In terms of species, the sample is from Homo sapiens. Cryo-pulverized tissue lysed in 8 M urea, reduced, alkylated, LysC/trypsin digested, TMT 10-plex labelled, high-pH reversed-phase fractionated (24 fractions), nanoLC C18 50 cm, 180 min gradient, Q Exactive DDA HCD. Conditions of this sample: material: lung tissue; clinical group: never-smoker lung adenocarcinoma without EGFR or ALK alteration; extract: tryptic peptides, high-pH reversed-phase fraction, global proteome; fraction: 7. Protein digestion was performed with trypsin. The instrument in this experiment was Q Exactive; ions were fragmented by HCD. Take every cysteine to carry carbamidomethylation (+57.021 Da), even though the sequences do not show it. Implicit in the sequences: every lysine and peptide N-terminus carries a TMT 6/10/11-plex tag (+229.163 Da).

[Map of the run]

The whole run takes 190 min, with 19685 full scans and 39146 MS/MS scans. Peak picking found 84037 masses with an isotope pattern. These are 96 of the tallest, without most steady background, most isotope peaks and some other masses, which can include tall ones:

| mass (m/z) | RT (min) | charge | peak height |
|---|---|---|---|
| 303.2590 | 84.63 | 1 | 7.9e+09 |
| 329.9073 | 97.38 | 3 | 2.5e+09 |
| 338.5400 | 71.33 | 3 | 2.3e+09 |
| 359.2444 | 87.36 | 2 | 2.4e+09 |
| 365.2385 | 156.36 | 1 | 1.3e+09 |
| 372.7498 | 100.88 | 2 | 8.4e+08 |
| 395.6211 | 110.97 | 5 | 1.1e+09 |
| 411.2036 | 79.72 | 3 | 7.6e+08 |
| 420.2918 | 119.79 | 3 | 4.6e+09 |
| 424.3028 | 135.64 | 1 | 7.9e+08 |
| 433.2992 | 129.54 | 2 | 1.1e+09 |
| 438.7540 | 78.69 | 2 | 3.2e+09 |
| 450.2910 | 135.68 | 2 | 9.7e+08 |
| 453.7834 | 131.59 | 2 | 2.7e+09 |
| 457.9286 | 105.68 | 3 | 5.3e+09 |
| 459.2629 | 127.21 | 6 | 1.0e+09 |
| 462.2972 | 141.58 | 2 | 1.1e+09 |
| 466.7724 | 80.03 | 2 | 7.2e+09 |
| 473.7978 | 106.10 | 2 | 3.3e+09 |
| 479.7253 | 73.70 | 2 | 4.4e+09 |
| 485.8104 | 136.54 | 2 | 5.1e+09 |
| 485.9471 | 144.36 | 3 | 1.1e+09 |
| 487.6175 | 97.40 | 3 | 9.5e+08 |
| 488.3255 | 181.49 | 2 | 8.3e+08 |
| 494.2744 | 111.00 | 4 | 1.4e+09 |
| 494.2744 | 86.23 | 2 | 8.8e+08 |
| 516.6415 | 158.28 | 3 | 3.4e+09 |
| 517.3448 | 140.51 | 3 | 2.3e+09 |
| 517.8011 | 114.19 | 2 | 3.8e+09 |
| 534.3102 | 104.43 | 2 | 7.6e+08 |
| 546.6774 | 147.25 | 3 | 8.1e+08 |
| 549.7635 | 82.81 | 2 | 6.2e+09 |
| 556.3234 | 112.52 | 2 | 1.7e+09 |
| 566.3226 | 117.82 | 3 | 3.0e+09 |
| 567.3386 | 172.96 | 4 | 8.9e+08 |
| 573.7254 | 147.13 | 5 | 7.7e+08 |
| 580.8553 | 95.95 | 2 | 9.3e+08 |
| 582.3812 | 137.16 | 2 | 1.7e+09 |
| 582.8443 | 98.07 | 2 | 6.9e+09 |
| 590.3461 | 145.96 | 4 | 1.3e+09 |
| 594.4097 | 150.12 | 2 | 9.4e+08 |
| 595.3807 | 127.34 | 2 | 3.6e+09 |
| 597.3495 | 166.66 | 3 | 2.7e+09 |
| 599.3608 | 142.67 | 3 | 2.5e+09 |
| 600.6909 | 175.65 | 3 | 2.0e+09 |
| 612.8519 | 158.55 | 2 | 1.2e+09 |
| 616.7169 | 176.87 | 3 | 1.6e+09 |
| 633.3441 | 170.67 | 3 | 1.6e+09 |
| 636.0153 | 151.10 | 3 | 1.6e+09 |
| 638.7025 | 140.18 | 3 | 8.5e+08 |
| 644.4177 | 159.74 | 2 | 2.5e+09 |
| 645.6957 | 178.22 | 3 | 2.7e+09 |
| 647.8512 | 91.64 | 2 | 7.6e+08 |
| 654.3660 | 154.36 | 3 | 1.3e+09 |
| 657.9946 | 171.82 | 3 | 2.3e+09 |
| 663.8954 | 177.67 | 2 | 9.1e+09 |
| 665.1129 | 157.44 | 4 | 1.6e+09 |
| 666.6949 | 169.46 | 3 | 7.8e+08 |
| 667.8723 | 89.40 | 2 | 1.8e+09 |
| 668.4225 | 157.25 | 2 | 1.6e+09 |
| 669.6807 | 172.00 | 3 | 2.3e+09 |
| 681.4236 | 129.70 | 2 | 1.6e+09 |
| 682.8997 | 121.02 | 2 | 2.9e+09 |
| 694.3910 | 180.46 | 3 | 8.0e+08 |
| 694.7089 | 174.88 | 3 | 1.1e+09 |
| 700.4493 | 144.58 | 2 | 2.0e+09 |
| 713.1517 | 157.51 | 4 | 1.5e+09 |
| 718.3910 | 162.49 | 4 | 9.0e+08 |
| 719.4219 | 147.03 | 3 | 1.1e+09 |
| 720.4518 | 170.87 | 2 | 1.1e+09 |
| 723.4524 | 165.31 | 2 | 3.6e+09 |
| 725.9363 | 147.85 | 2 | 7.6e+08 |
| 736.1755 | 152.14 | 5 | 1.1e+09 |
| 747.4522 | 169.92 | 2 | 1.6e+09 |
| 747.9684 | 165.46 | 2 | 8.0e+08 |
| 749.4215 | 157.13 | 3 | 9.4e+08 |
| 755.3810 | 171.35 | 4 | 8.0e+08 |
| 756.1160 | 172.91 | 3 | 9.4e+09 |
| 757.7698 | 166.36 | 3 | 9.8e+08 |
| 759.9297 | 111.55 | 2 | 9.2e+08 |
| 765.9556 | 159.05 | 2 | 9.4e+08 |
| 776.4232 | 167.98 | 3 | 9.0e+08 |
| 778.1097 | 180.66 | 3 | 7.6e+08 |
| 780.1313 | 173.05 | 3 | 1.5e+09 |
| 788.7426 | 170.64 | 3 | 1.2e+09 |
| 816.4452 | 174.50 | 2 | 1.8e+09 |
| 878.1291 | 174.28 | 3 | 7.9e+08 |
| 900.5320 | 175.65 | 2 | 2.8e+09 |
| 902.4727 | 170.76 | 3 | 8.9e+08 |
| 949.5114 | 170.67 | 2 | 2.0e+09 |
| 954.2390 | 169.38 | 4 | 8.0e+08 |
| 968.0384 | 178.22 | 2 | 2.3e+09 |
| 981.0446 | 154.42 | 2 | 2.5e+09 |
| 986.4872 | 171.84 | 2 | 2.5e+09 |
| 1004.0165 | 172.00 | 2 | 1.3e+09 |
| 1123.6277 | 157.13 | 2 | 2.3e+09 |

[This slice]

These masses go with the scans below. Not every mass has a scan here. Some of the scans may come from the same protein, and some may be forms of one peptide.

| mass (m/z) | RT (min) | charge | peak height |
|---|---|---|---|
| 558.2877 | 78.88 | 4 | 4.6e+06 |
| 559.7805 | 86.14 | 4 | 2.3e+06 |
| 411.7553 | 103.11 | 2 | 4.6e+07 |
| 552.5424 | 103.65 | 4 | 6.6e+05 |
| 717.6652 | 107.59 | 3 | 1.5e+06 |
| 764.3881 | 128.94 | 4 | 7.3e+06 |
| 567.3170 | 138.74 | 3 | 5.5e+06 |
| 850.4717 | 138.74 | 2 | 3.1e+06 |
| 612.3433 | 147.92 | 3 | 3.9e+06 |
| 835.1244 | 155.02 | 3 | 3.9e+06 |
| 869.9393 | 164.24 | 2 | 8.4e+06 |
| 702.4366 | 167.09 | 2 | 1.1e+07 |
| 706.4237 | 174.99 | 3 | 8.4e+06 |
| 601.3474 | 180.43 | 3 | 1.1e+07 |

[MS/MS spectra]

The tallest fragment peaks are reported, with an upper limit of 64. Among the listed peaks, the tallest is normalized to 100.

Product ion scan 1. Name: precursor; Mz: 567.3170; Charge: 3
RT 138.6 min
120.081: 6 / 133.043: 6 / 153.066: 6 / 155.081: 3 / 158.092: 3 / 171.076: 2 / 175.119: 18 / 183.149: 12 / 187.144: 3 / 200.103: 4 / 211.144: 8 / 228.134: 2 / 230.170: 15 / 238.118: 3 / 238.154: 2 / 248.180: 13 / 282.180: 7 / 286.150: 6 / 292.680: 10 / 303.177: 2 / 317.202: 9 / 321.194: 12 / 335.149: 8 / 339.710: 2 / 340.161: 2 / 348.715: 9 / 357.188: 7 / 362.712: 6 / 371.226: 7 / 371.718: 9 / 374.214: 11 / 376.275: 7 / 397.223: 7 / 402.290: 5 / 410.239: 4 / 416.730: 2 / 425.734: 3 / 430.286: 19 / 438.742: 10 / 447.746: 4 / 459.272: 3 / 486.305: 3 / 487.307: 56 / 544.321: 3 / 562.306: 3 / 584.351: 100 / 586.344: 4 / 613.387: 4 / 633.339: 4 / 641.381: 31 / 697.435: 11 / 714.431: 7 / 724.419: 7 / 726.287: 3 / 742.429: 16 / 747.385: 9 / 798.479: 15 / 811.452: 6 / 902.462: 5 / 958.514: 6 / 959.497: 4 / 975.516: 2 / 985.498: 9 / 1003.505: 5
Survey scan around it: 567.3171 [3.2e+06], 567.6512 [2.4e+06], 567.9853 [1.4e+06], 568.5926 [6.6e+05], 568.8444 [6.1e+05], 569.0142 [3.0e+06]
Top hit: SLGPGTCTLPLAQR
Estimated confidence: secure
Other possibilities: -
Protein: Latent-transforming growth factor beta-binding protein 2 (LTBP2, Q14767)
Labelled peaks: Imm-C(cam) (133.043), int(GP) (155.081), y1-NH3+ (158.092), y1+ (175.119), int(LP-CO) (183.149), int(AQ) (200.103), int(LP) (211.144), cleaved tag (230.170), int(PLA) (282.180), y2-NH3+ (286.150), y5++ (292.680), y2+ (303.177), b1+ (317.202), y3-NH3+ (357.188), y3+ (374.214), a2+ (402.290), int(PLAQ) (410.239), b2+ (430.286), b3+ (487.307), a5+ (613.387), b5+ (641.381), y6+ (697.435), a6+ (714.431), b6-H2O+ (724.419), b6+ (742.429), y7+ (798.479), b7+ (902.462), y8+ (958.514), a8+ (975.516), b8-H2O+ (985.498), b8+ (1003.505)

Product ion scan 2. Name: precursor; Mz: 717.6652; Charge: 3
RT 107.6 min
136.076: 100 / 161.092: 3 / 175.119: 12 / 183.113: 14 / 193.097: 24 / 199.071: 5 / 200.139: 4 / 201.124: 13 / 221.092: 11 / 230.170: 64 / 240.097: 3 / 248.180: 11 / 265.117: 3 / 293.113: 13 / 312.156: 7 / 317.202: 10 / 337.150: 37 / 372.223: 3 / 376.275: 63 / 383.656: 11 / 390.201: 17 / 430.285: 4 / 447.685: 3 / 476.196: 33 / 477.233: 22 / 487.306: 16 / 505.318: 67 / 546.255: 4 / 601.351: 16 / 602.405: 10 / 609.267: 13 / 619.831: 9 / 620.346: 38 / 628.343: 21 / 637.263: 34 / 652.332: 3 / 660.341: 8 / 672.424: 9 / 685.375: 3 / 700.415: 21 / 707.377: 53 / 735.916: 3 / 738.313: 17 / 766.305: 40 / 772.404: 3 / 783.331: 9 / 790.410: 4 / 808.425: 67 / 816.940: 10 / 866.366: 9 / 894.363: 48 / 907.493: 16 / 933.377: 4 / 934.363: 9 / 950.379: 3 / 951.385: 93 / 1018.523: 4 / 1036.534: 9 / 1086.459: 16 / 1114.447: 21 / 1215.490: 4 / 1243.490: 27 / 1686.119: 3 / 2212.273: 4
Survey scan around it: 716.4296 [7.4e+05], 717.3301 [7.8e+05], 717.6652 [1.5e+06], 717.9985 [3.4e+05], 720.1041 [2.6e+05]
Top hit: CSCEQGYEVTSDEK as its M+1 isotope
Estimated confidence: secure
Other possibilities: -
Protein: Latent-transforming growth factor beta-binding protein 2 (LTBP2, Q14767)
Labelled peaks: Imm-Y (136.076), int(VT-H2O) (183.113), int(GY-CO) (193.097), int(VT) (201.124), int(GY) (221.092), cleaved tag (230.170), int(YE-CO) (265.117), int(YE) (293.113), y1+ (376.275), b1+ (390.201), b2+ (477.233), y2-H2O+ (487.306), y2+ (505.318), a3+ (609.267), y3+ (620.346), b3+ (637.263), y4+ (707.377), a4+ (738.313), b4+ (766.305), y5-H2O+ (790.410), y5+ (808.425), a5+ (866.366), b5+ (894.363), y6+ (907.493), b6-H2O+ (933.377), b6-NH3+ (934.363), b6+ (951.385), y7-H2O+ (1018.523), y7+ (1036.534), a7+ (1086.459), b7+ (1114.447), a8+ (1215.490), b8+ (1243.490)

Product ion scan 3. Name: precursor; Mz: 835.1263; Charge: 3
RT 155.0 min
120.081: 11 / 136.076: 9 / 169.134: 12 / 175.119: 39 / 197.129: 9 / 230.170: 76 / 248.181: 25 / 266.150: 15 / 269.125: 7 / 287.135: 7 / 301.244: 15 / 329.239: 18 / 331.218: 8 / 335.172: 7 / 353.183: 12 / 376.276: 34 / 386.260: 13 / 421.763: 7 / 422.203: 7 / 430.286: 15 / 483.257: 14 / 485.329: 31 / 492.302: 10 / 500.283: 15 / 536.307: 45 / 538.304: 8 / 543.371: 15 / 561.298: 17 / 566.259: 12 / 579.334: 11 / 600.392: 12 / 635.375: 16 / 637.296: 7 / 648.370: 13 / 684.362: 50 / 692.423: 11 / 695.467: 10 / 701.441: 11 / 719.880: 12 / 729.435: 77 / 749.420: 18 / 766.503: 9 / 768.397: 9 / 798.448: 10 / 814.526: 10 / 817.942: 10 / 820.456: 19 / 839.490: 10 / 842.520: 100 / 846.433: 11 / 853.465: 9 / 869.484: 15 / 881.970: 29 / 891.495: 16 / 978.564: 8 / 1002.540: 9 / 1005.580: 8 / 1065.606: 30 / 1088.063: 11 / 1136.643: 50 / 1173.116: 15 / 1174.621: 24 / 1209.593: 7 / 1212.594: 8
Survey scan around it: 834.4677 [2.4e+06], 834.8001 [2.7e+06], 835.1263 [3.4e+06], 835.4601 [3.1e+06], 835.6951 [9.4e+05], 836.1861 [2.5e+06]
Top hit: VYSLFREQDAPVAGLQPVER
Estimated confidence: probable
Other possibilities: -
Protein: Latent-transforming growth factor beta-binding protein 2 (LTBP2, Q14767)
Labelled peaks: Imm-F (120.081), Imm-Y (136.076), y1+ (175.119), cleaved tag (230.170), y2-NH3+ (287.135), a1+ (301.244), b1+ (329.239), y4-NH3+ (483.257), b2+ (492.302), y4+ (500.283), b3+ (579.334), b9++ (684.362), b4+ (692.423), b10++ (719.880), y7+ (798.448), b12++ (817.942), b5+ (839.490), b13++ (853.465), y8+ (869.484), b14++ (881.970), b6-NH3+ (978.564), b16++ (1002.540), y10+ (1065.606), y19++ (1088.063), y11+ (1136.643)

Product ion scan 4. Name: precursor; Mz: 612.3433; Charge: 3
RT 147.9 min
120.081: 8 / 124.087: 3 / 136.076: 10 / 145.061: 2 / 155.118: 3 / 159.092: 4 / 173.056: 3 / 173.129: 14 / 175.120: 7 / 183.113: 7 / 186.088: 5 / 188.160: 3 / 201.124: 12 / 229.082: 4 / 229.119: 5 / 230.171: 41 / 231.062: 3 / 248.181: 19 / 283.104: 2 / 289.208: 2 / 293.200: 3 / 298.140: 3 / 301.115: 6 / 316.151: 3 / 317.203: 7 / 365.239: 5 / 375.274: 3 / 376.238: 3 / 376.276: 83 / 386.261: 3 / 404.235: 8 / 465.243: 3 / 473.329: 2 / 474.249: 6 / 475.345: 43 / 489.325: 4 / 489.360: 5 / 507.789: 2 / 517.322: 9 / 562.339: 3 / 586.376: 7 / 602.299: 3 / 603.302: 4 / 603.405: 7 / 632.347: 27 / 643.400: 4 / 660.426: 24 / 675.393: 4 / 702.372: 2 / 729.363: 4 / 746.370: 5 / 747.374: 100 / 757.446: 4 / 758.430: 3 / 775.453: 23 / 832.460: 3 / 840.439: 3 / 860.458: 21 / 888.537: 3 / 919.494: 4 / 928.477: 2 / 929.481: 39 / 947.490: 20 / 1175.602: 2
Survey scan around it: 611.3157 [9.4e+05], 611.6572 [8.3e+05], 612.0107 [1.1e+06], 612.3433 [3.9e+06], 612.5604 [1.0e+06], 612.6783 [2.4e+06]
Top hit: SSLDDLSIDGQVK
Estimated confidence: secure
Other possibilities: -
Protein: Monoacylglycerol lipase ABHD6 (ABHD6, Q9BV23)
Labelled peaks: int(DG-CO) (145.061), int(DG) (173.056), int(SL-CO) (173.129), int(SL-H2O) (183.113), int(GQ) (186.088), int(SL) (201.124), int(LD) (229.119), cleaved tag (230.171), int(DD) (231.062), a1+ (289.208), int(SLD-H2O) (298.140), int(DGQ) (301.115), int(SLD) (316.151), b1+ (317.203), a2+ (376.238), y1+ (376.276), b2+ (404.235), y2+ (475.345), a3+ (489.325), b3+ (517.322), y3-NH3+ (586.376), y3+ (603.405), b4+ (632.347), y4-NH3+ (643.400), y4+ (660.426), b5-H2O+ (729.363), b5+ (747.374), y5-H2O+ (757.446), y5-NH3+ (758.430), y5+ (775.453), a6+ (832.460), b6+ (860.458), y6+ (888.537), a7+ (919.494), b7-H2O+ (929.481), b7+ (947.490), b9+ (1175.602)

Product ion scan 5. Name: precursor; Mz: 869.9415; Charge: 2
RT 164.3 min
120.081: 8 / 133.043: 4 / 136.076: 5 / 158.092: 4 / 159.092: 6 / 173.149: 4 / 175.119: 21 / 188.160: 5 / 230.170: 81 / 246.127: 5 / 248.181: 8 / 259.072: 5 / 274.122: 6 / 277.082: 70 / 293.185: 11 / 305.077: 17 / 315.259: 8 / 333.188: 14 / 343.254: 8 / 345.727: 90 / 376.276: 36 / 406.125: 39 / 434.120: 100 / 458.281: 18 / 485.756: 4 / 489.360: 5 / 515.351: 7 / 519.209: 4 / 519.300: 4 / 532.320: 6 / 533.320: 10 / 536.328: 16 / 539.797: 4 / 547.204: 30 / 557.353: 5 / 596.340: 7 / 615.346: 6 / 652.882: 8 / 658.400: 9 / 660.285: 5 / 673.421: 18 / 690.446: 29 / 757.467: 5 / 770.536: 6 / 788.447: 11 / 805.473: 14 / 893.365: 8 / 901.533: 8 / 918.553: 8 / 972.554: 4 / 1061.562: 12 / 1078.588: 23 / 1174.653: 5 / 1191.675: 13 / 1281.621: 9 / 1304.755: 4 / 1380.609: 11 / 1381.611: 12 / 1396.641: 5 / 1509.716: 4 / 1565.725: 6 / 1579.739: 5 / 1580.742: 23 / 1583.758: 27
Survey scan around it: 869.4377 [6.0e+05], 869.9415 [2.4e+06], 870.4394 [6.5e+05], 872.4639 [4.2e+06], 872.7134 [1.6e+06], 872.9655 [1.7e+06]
Top hit: unknown

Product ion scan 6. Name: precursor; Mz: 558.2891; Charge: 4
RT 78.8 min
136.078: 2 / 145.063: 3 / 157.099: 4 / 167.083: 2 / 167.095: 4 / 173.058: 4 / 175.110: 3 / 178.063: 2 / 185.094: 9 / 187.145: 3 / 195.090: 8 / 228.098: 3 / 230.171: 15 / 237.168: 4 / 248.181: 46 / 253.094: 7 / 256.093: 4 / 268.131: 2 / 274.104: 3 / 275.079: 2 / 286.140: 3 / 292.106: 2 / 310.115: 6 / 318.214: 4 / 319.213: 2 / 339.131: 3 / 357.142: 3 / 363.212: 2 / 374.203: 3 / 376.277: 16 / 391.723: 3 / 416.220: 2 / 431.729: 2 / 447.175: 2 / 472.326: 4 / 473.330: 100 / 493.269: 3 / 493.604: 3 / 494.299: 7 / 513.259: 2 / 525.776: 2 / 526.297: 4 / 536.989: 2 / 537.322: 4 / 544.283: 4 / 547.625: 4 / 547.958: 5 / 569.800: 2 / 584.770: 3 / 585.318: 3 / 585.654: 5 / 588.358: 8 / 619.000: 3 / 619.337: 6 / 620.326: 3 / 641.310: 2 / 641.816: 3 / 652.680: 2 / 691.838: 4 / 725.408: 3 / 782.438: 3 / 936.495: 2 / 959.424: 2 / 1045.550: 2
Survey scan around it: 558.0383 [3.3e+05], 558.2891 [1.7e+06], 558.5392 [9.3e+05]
Top hit: GDTTTLYSQGGHGHDPK as its M+1 isotope
Estimated confidence: favoured
Other possibilities: -
Protein: Latent-transforming growth factor beta-binding protein 2 (LTBP2, Q14767), if the peptide is right
Labelled peaks: Imm-Y (136.078), cleaved tag (230.171), y2++ (237.168), int(GHD) (310.115), y4++ (363.212), y1+ (376.277), y5++ (391.723), int(HGHD) (447.175), y2+ (473.330), y3+ (588.358), y5+ (782.438)

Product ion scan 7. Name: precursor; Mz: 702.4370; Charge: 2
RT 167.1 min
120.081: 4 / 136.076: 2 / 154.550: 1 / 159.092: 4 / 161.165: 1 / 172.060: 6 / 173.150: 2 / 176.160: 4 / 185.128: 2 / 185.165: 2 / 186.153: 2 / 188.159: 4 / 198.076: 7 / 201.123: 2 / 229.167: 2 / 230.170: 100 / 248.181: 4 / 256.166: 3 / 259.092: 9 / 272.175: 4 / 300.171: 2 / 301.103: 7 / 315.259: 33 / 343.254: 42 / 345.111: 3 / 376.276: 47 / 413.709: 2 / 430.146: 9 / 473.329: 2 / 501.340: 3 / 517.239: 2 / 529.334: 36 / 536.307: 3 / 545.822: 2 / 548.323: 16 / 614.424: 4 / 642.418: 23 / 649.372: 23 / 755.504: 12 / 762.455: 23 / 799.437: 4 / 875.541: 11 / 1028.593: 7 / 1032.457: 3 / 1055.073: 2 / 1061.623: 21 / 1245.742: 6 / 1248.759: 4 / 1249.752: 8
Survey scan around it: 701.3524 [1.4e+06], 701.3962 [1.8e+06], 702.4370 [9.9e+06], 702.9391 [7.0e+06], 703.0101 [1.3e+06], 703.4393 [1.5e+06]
Top hit: IWILTGDK
Estimated confidence: secure
Other possibilities: -
Protein: Phospholipid-transporting ATPase IA (ATP8A1, Q9Y2Q0)
Labelled peaks: Imm-W (159.092), cleaved tag (230.170), int(WI-CO) (272.175), int(WI) (300.171), a1+ (315.259), b1+ (343.254), y1+ (376.276), a2+ (501.340), b2+ (529.334), y3+ (548.323), a3+ (614.424), b3+ (642.418), y4+ (649.372), b4+ (755.504), y5+ (762.455), y6+ (875.541), b7+ (1028.593), y7+ (1061.623)

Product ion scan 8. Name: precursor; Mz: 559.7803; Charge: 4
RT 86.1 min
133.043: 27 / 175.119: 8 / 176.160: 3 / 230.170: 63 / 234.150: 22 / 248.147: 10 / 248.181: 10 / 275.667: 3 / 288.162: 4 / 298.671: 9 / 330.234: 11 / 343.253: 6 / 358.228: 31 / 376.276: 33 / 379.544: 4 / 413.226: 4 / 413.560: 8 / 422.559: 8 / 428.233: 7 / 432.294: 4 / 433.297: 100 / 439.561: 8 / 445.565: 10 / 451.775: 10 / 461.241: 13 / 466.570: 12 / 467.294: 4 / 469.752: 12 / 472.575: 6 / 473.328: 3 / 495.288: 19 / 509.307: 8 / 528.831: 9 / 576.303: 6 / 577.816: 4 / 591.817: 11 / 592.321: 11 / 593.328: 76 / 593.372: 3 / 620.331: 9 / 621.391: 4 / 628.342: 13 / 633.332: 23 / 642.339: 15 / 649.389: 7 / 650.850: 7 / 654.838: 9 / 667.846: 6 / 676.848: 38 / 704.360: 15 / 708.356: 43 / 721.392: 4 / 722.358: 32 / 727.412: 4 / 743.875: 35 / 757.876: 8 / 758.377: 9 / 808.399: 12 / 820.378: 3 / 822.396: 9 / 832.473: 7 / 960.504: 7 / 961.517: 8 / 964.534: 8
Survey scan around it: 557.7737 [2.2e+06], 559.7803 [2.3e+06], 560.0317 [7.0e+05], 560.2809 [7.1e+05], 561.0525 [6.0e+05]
Top hit: QHTGERPFTCAECGK
Estimated confidence: secure
Other possibilities: -
Protein: DNA-binding protein REPIN1 (REPIN1, Q9BWE0)
Labelled peaks: Imm-C(cam) (133.043), cleaved tag (230.170), b2++ (248.147), b3++ (298.671), a1+ (330.234), b1+ (358.228), y1+ (376.276), y2+ (433.297), b6-NH3++ (461.241), a2+ (467.294), b6++ (469.752), b2+ (495.288), y3-NH3+ (576.303), b8++ (591.817), b8++ iso1 (592.321), y3+ (593.328), b9-H2O++ (633.332), b9++ (642.339), y4-H2O+ (704.360), b11++ (757.876), b11++ iso1 (758.377), b12++ (822.396)

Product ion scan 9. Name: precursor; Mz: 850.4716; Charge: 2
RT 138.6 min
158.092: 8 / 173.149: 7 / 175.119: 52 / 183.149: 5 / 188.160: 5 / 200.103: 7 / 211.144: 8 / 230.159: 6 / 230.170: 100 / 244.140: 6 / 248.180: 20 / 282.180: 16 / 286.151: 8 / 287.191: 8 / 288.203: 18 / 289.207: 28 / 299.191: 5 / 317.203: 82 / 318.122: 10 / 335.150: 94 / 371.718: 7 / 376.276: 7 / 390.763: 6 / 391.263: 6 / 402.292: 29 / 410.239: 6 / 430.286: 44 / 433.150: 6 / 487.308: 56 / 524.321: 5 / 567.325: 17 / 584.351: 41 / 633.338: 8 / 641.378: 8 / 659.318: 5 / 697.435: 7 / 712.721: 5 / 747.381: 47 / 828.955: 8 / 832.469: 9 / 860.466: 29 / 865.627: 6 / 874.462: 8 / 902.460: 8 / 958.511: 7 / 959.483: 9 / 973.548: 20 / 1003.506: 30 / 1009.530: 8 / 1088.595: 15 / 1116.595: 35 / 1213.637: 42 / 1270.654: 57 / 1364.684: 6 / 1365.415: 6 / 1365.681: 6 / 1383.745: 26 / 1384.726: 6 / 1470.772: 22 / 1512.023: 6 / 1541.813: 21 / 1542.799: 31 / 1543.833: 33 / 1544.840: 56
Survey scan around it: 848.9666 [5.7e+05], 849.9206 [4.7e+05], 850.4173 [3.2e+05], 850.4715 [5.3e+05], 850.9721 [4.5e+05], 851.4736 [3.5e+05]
Same neutral mass as scan 1, at another charge and at about the same time. Recurring here: that scan's b2+, b3+, b5+, b7+, b8+, y1+, y6+ and y8+.
Top hit: SLGPGTCTLPLAQR
Estimated confidence: secure
Other possibilities: -
Protein: Latent-transforming growth factor beta-binding protein 2 (LTBP2, Q14767)
Labelled peaks: y1-NH3+ (158.092), y1+ (175.119), int(LP-CO) (183.149), int(AQ) (200.103), int(LP) (211.144), cleaved tag (230.170), int(PLA) (282.180), y2-NH3+ (286.151), a1+ (289.207), b1+ (317.203), a2+ (402.292), int(PLAQ) (410.239), b2+ (430.286), b3+ (487.308), y5-NH3+ (567.325), b5+ (641.378), y6+ (697.435), a7+ (874.462), b7+ (902.460), y8+ (958.511), b8+ (1003.506), a9+ (1088.595), b9+ (1116.595), b10+ (1213.637), y12+ (1270.654), y13+ (1383.745)

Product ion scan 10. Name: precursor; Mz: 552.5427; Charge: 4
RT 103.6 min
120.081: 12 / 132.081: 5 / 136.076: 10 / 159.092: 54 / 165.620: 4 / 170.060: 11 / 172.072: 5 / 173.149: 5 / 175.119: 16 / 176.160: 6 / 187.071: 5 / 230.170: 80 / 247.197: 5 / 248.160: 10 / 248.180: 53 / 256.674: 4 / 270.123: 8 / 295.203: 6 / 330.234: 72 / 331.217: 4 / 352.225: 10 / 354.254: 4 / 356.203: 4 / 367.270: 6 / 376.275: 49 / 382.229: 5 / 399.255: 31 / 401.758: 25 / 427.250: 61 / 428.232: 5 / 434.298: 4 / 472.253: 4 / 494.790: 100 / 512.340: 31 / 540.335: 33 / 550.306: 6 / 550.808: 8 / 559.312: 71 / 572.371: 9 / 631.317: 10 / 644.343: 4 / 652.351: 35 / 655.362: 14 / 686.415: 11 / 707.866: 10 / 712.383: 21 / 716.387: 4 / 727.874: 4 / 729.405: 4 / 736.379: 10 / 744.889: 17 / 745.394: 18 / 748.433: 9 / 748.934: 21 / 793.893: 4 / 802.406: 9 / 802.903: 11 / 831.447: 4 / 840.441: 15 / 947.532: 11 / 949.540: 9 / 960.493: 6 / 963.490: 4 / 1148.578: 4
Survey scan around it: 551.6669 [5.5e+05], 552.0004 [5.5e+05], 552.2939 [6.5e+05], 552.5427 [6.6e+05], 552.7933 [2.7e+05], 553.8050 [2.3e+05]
Top hit: M[Oxidation]NINGQWEGEVNGRK as its M+1 isotope
Estimated confidence: probable
Other possibilities: M[Oxidation]NIN[Deamidated]GQWEGEVNGRK - outside chance
The extra dalton could be deamidation or an isotope peak.
Protein: Crk-like protein (CRKL, P46109)
Labelled peaks (first sequence): Imm-W (159.092), cleaved tag (230.170), y3++ (295.203), y4++ (352.225), y1+ (376.275), y5++ (401.758), b2-CH4SO+ (427.250), y7++ (494.790), b3-CH4SO+ (540.335), y8-H2O++ (550.306), y8-H2O++ iso1 (550.808), y8++ (559.312), y3-NH3+ (572.371), y9++ (652.351), y4-NH3+ (686.415), y10-NH3++ (707.866), y10++ (716.387), y11-NH3++ (736.379), y11++ (744.889), y11++ iso1 (745.394)

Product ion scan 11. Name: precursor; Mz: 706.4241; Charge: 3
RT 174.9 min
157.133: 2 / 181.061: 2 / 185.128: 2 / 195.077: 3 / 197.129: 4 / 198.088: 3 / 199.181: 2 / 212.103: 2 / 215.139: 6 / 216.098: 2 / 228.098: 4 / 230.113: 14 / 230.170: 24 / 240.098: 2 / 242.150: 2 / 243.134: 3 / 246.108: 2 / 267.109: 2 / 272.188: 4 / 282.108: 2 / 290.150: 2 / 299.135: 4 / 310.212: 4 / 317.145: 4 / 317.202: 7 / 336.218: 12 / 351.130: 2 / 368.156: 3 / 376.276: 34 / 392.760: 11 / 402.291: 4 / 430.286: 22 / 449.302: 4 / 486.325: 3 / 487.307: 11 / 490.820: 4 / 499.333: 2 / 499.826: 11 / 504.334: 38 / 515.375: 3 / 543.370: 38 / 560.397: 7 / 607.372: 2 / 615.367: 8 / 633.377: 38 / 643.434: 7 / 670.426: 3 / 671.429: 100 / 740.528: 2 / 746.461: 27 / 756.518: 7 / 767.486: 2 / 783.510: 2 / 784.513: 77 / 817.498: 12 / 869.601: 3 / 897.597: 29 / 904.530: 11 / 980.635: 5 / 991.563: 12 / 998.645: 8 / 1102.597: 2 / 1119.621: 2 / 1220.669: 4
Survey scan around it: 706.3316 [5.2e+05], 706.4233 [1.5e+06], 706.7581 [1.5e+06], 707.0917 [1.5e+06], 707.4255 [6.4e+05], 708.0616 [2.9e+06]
Top hit: SLLQLITQSSALEQK
Estimated confidence: secure
Other possibilities: -
Protein: DNA ligase 4 (LIG4, P49917)
Labelled peaks: int(AL-CO) (157.133), int(AL) (185.128), int(IT-H2O) (197.129), int(QS-H2O) (198.088), int(TQ-H2O) (212.103), int(IT) (215.139), int(QS) (216.098), int(SSA-H2O) (228.098), int(TQ) (230.113), cleaved tag (230.170), int(LQ) (242.150), int(LE) (243.134), int(SSA) (246.108), int(TQS-H2O) (299.135), int(TQS) (317.145), b1+ (317.202), y1+ (376.276), a2+ (402.291), b2+ (430.286), y2-H2O+ (486.325), y2-NH3+ (487.307), y2+ (504.334), a3+ (515.375), b3+ (543.370), y3-H2O+ (615.367), y3+ (633.377), a4+ (643.434), b4+ (671.429), y4+ (746.461), a5+ (756.518), b5-NH3+ (767.486), b5+ (784.513), y5+ (817.498), a6+ (869.601), b6+ (897.597), y6+ (904.530), b7-H2O+ (980.635), y7+ (991.563), b7+ (998.645), y8-NH3+ (1102.597), y8+ (1119.621), y9+ (1220.669)

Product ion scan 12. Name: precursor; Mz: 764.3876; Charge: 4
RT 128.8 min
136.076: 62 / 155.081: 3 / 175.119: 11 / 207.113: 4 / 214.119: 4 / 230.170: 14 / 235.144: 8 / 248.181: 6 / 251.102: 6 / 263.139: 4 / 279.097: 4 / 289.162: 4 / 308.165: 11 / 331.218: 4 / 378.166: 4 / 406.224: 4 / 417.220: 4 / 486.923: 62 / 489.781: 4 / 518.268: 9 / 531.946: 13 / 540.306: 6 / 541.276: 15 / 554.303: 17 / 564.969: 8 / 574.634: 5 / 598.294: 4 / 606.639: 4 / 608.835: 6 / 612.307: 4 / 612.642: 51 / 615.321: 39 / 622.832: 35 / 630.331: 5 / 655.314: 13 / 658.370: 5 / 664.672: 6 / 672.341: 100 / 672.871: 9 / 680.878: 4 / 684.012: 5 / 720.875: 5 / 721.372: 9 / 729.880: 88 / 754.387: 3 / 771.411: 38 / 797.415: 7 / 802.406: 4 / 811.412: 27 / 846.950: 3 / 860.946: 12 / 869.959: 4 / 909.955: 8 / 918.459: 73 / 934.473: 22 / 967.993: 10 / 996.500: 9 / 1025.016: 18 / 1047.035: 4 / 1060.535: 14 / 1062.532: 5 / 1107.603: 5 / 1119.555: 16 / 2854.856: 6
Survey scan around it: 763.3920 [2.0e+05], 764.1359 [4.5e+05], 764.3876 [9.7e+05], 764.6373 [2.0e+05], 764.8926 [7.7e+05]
Top hit: TYTIRNEHVDYVDVGGAYVGPTQNR as its M+1 isotope
Estimated confidence: secure
Other possibilities: -
Protein: Amine oxidase [flavin-containing] A (MAOA, P21397)
Labelled peaks: Imm-Y (136.076), int(GP) (155.081), y1+ (175.119), int(VGG) (214.119), cleaved tag (230.170), int(YV-CO) (235.144), int(DY-CO) (251.102), int(YV) (263.139), int(DY) (279.097), y2+ (289.162), y5++ (308.165), b1+ (331.218), int(VDY) (378.166), y3+ (417.220), b10+++ (486.923), b6++ (489.781), y4+ (518.268), b11+++ (541.276), b7++ (554.303), y5-NH3+ (598.294), b13+++ (612.642), y5+ (615.321), b8++ (622.832), y6-NH3+ (655.314), b15+++ (664.672), y6+ (672.341), b10-H2O++ (720.875), b10-NH3++ (721.372), b10++ (729.880), y7-NH3+ (754.387), y7+ (771.411), b11-H2O++ (802.406), b11++ (811.412), b12++ (860.946), b13-NH3++ (909.955), b13++ (918.459), y8+ (934.473), b14++ (967.993), b15++ (996.500), b16++ (1025.016), b17++ (1060.535), y10+ (1062.532), b7+ (1107.603), y11+ (1119.555)

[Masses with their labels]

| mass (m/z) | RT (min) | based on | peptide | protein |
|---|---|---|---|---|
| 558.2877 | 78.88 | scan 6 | GDTTTLYSQGGHGHDPK as its M+1 isotope (uncertain) | LTBP2, if the peptide is right |
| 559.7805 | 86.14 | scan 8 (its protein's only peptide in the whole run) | QHTGERPFTCAECGK | REPIN1 (rests on one peptide) |
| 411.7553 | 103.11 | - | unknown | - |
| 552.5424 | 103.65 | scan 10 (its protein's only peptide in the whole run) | M[Oxidation]NINGQWEGEVNGRK as its M+1 isotope | CRKL (rests on one peptide) |
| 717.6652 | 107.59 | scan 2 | CSCEQGYEVTSDEK as its M+1 isotope | LTBP2 |
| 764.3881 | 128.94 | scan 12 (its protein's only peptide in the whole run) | TYTIRNEHVDYVDVGGAYVGPTQNR as its M+1 isotope | MAOA (rests on one peptide) |
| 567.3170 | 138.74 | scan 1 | SLGPGTCTLPLAQR | LTBP2 |
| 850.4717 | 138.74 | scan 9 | SLGPGTCTLPLAQR | LTBP2 |
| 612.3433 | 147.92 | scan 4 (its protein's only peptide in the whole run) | SSLDDLSIDGQVK | ABHD6 (rests on one peptide) |
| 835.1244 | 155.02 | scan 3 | VYSLFREQDAPVAGLQPVER | LTBP2 |
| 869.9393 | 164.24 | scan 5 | unknown | - |
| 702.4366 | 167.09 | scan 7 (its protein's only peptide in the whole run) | IWILTGDK | ATP8A1 (rests on one peptide) |
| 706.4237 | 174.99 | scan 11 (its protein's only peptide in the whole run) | SLLQLITQSSALEQK | LIG4 (rests on one peptide) |
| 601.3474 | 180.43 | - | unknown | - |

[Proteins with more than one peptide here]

- Scans 1, 2, 3 and 9: 3 peptides of Latent-transforming growth factor beta-binding protein 2 (LTBP2, Q14767). These scans cover residues 68-87, 677-690 and 1034-1047 of its 1821 residues. Scan 6 may belong here too.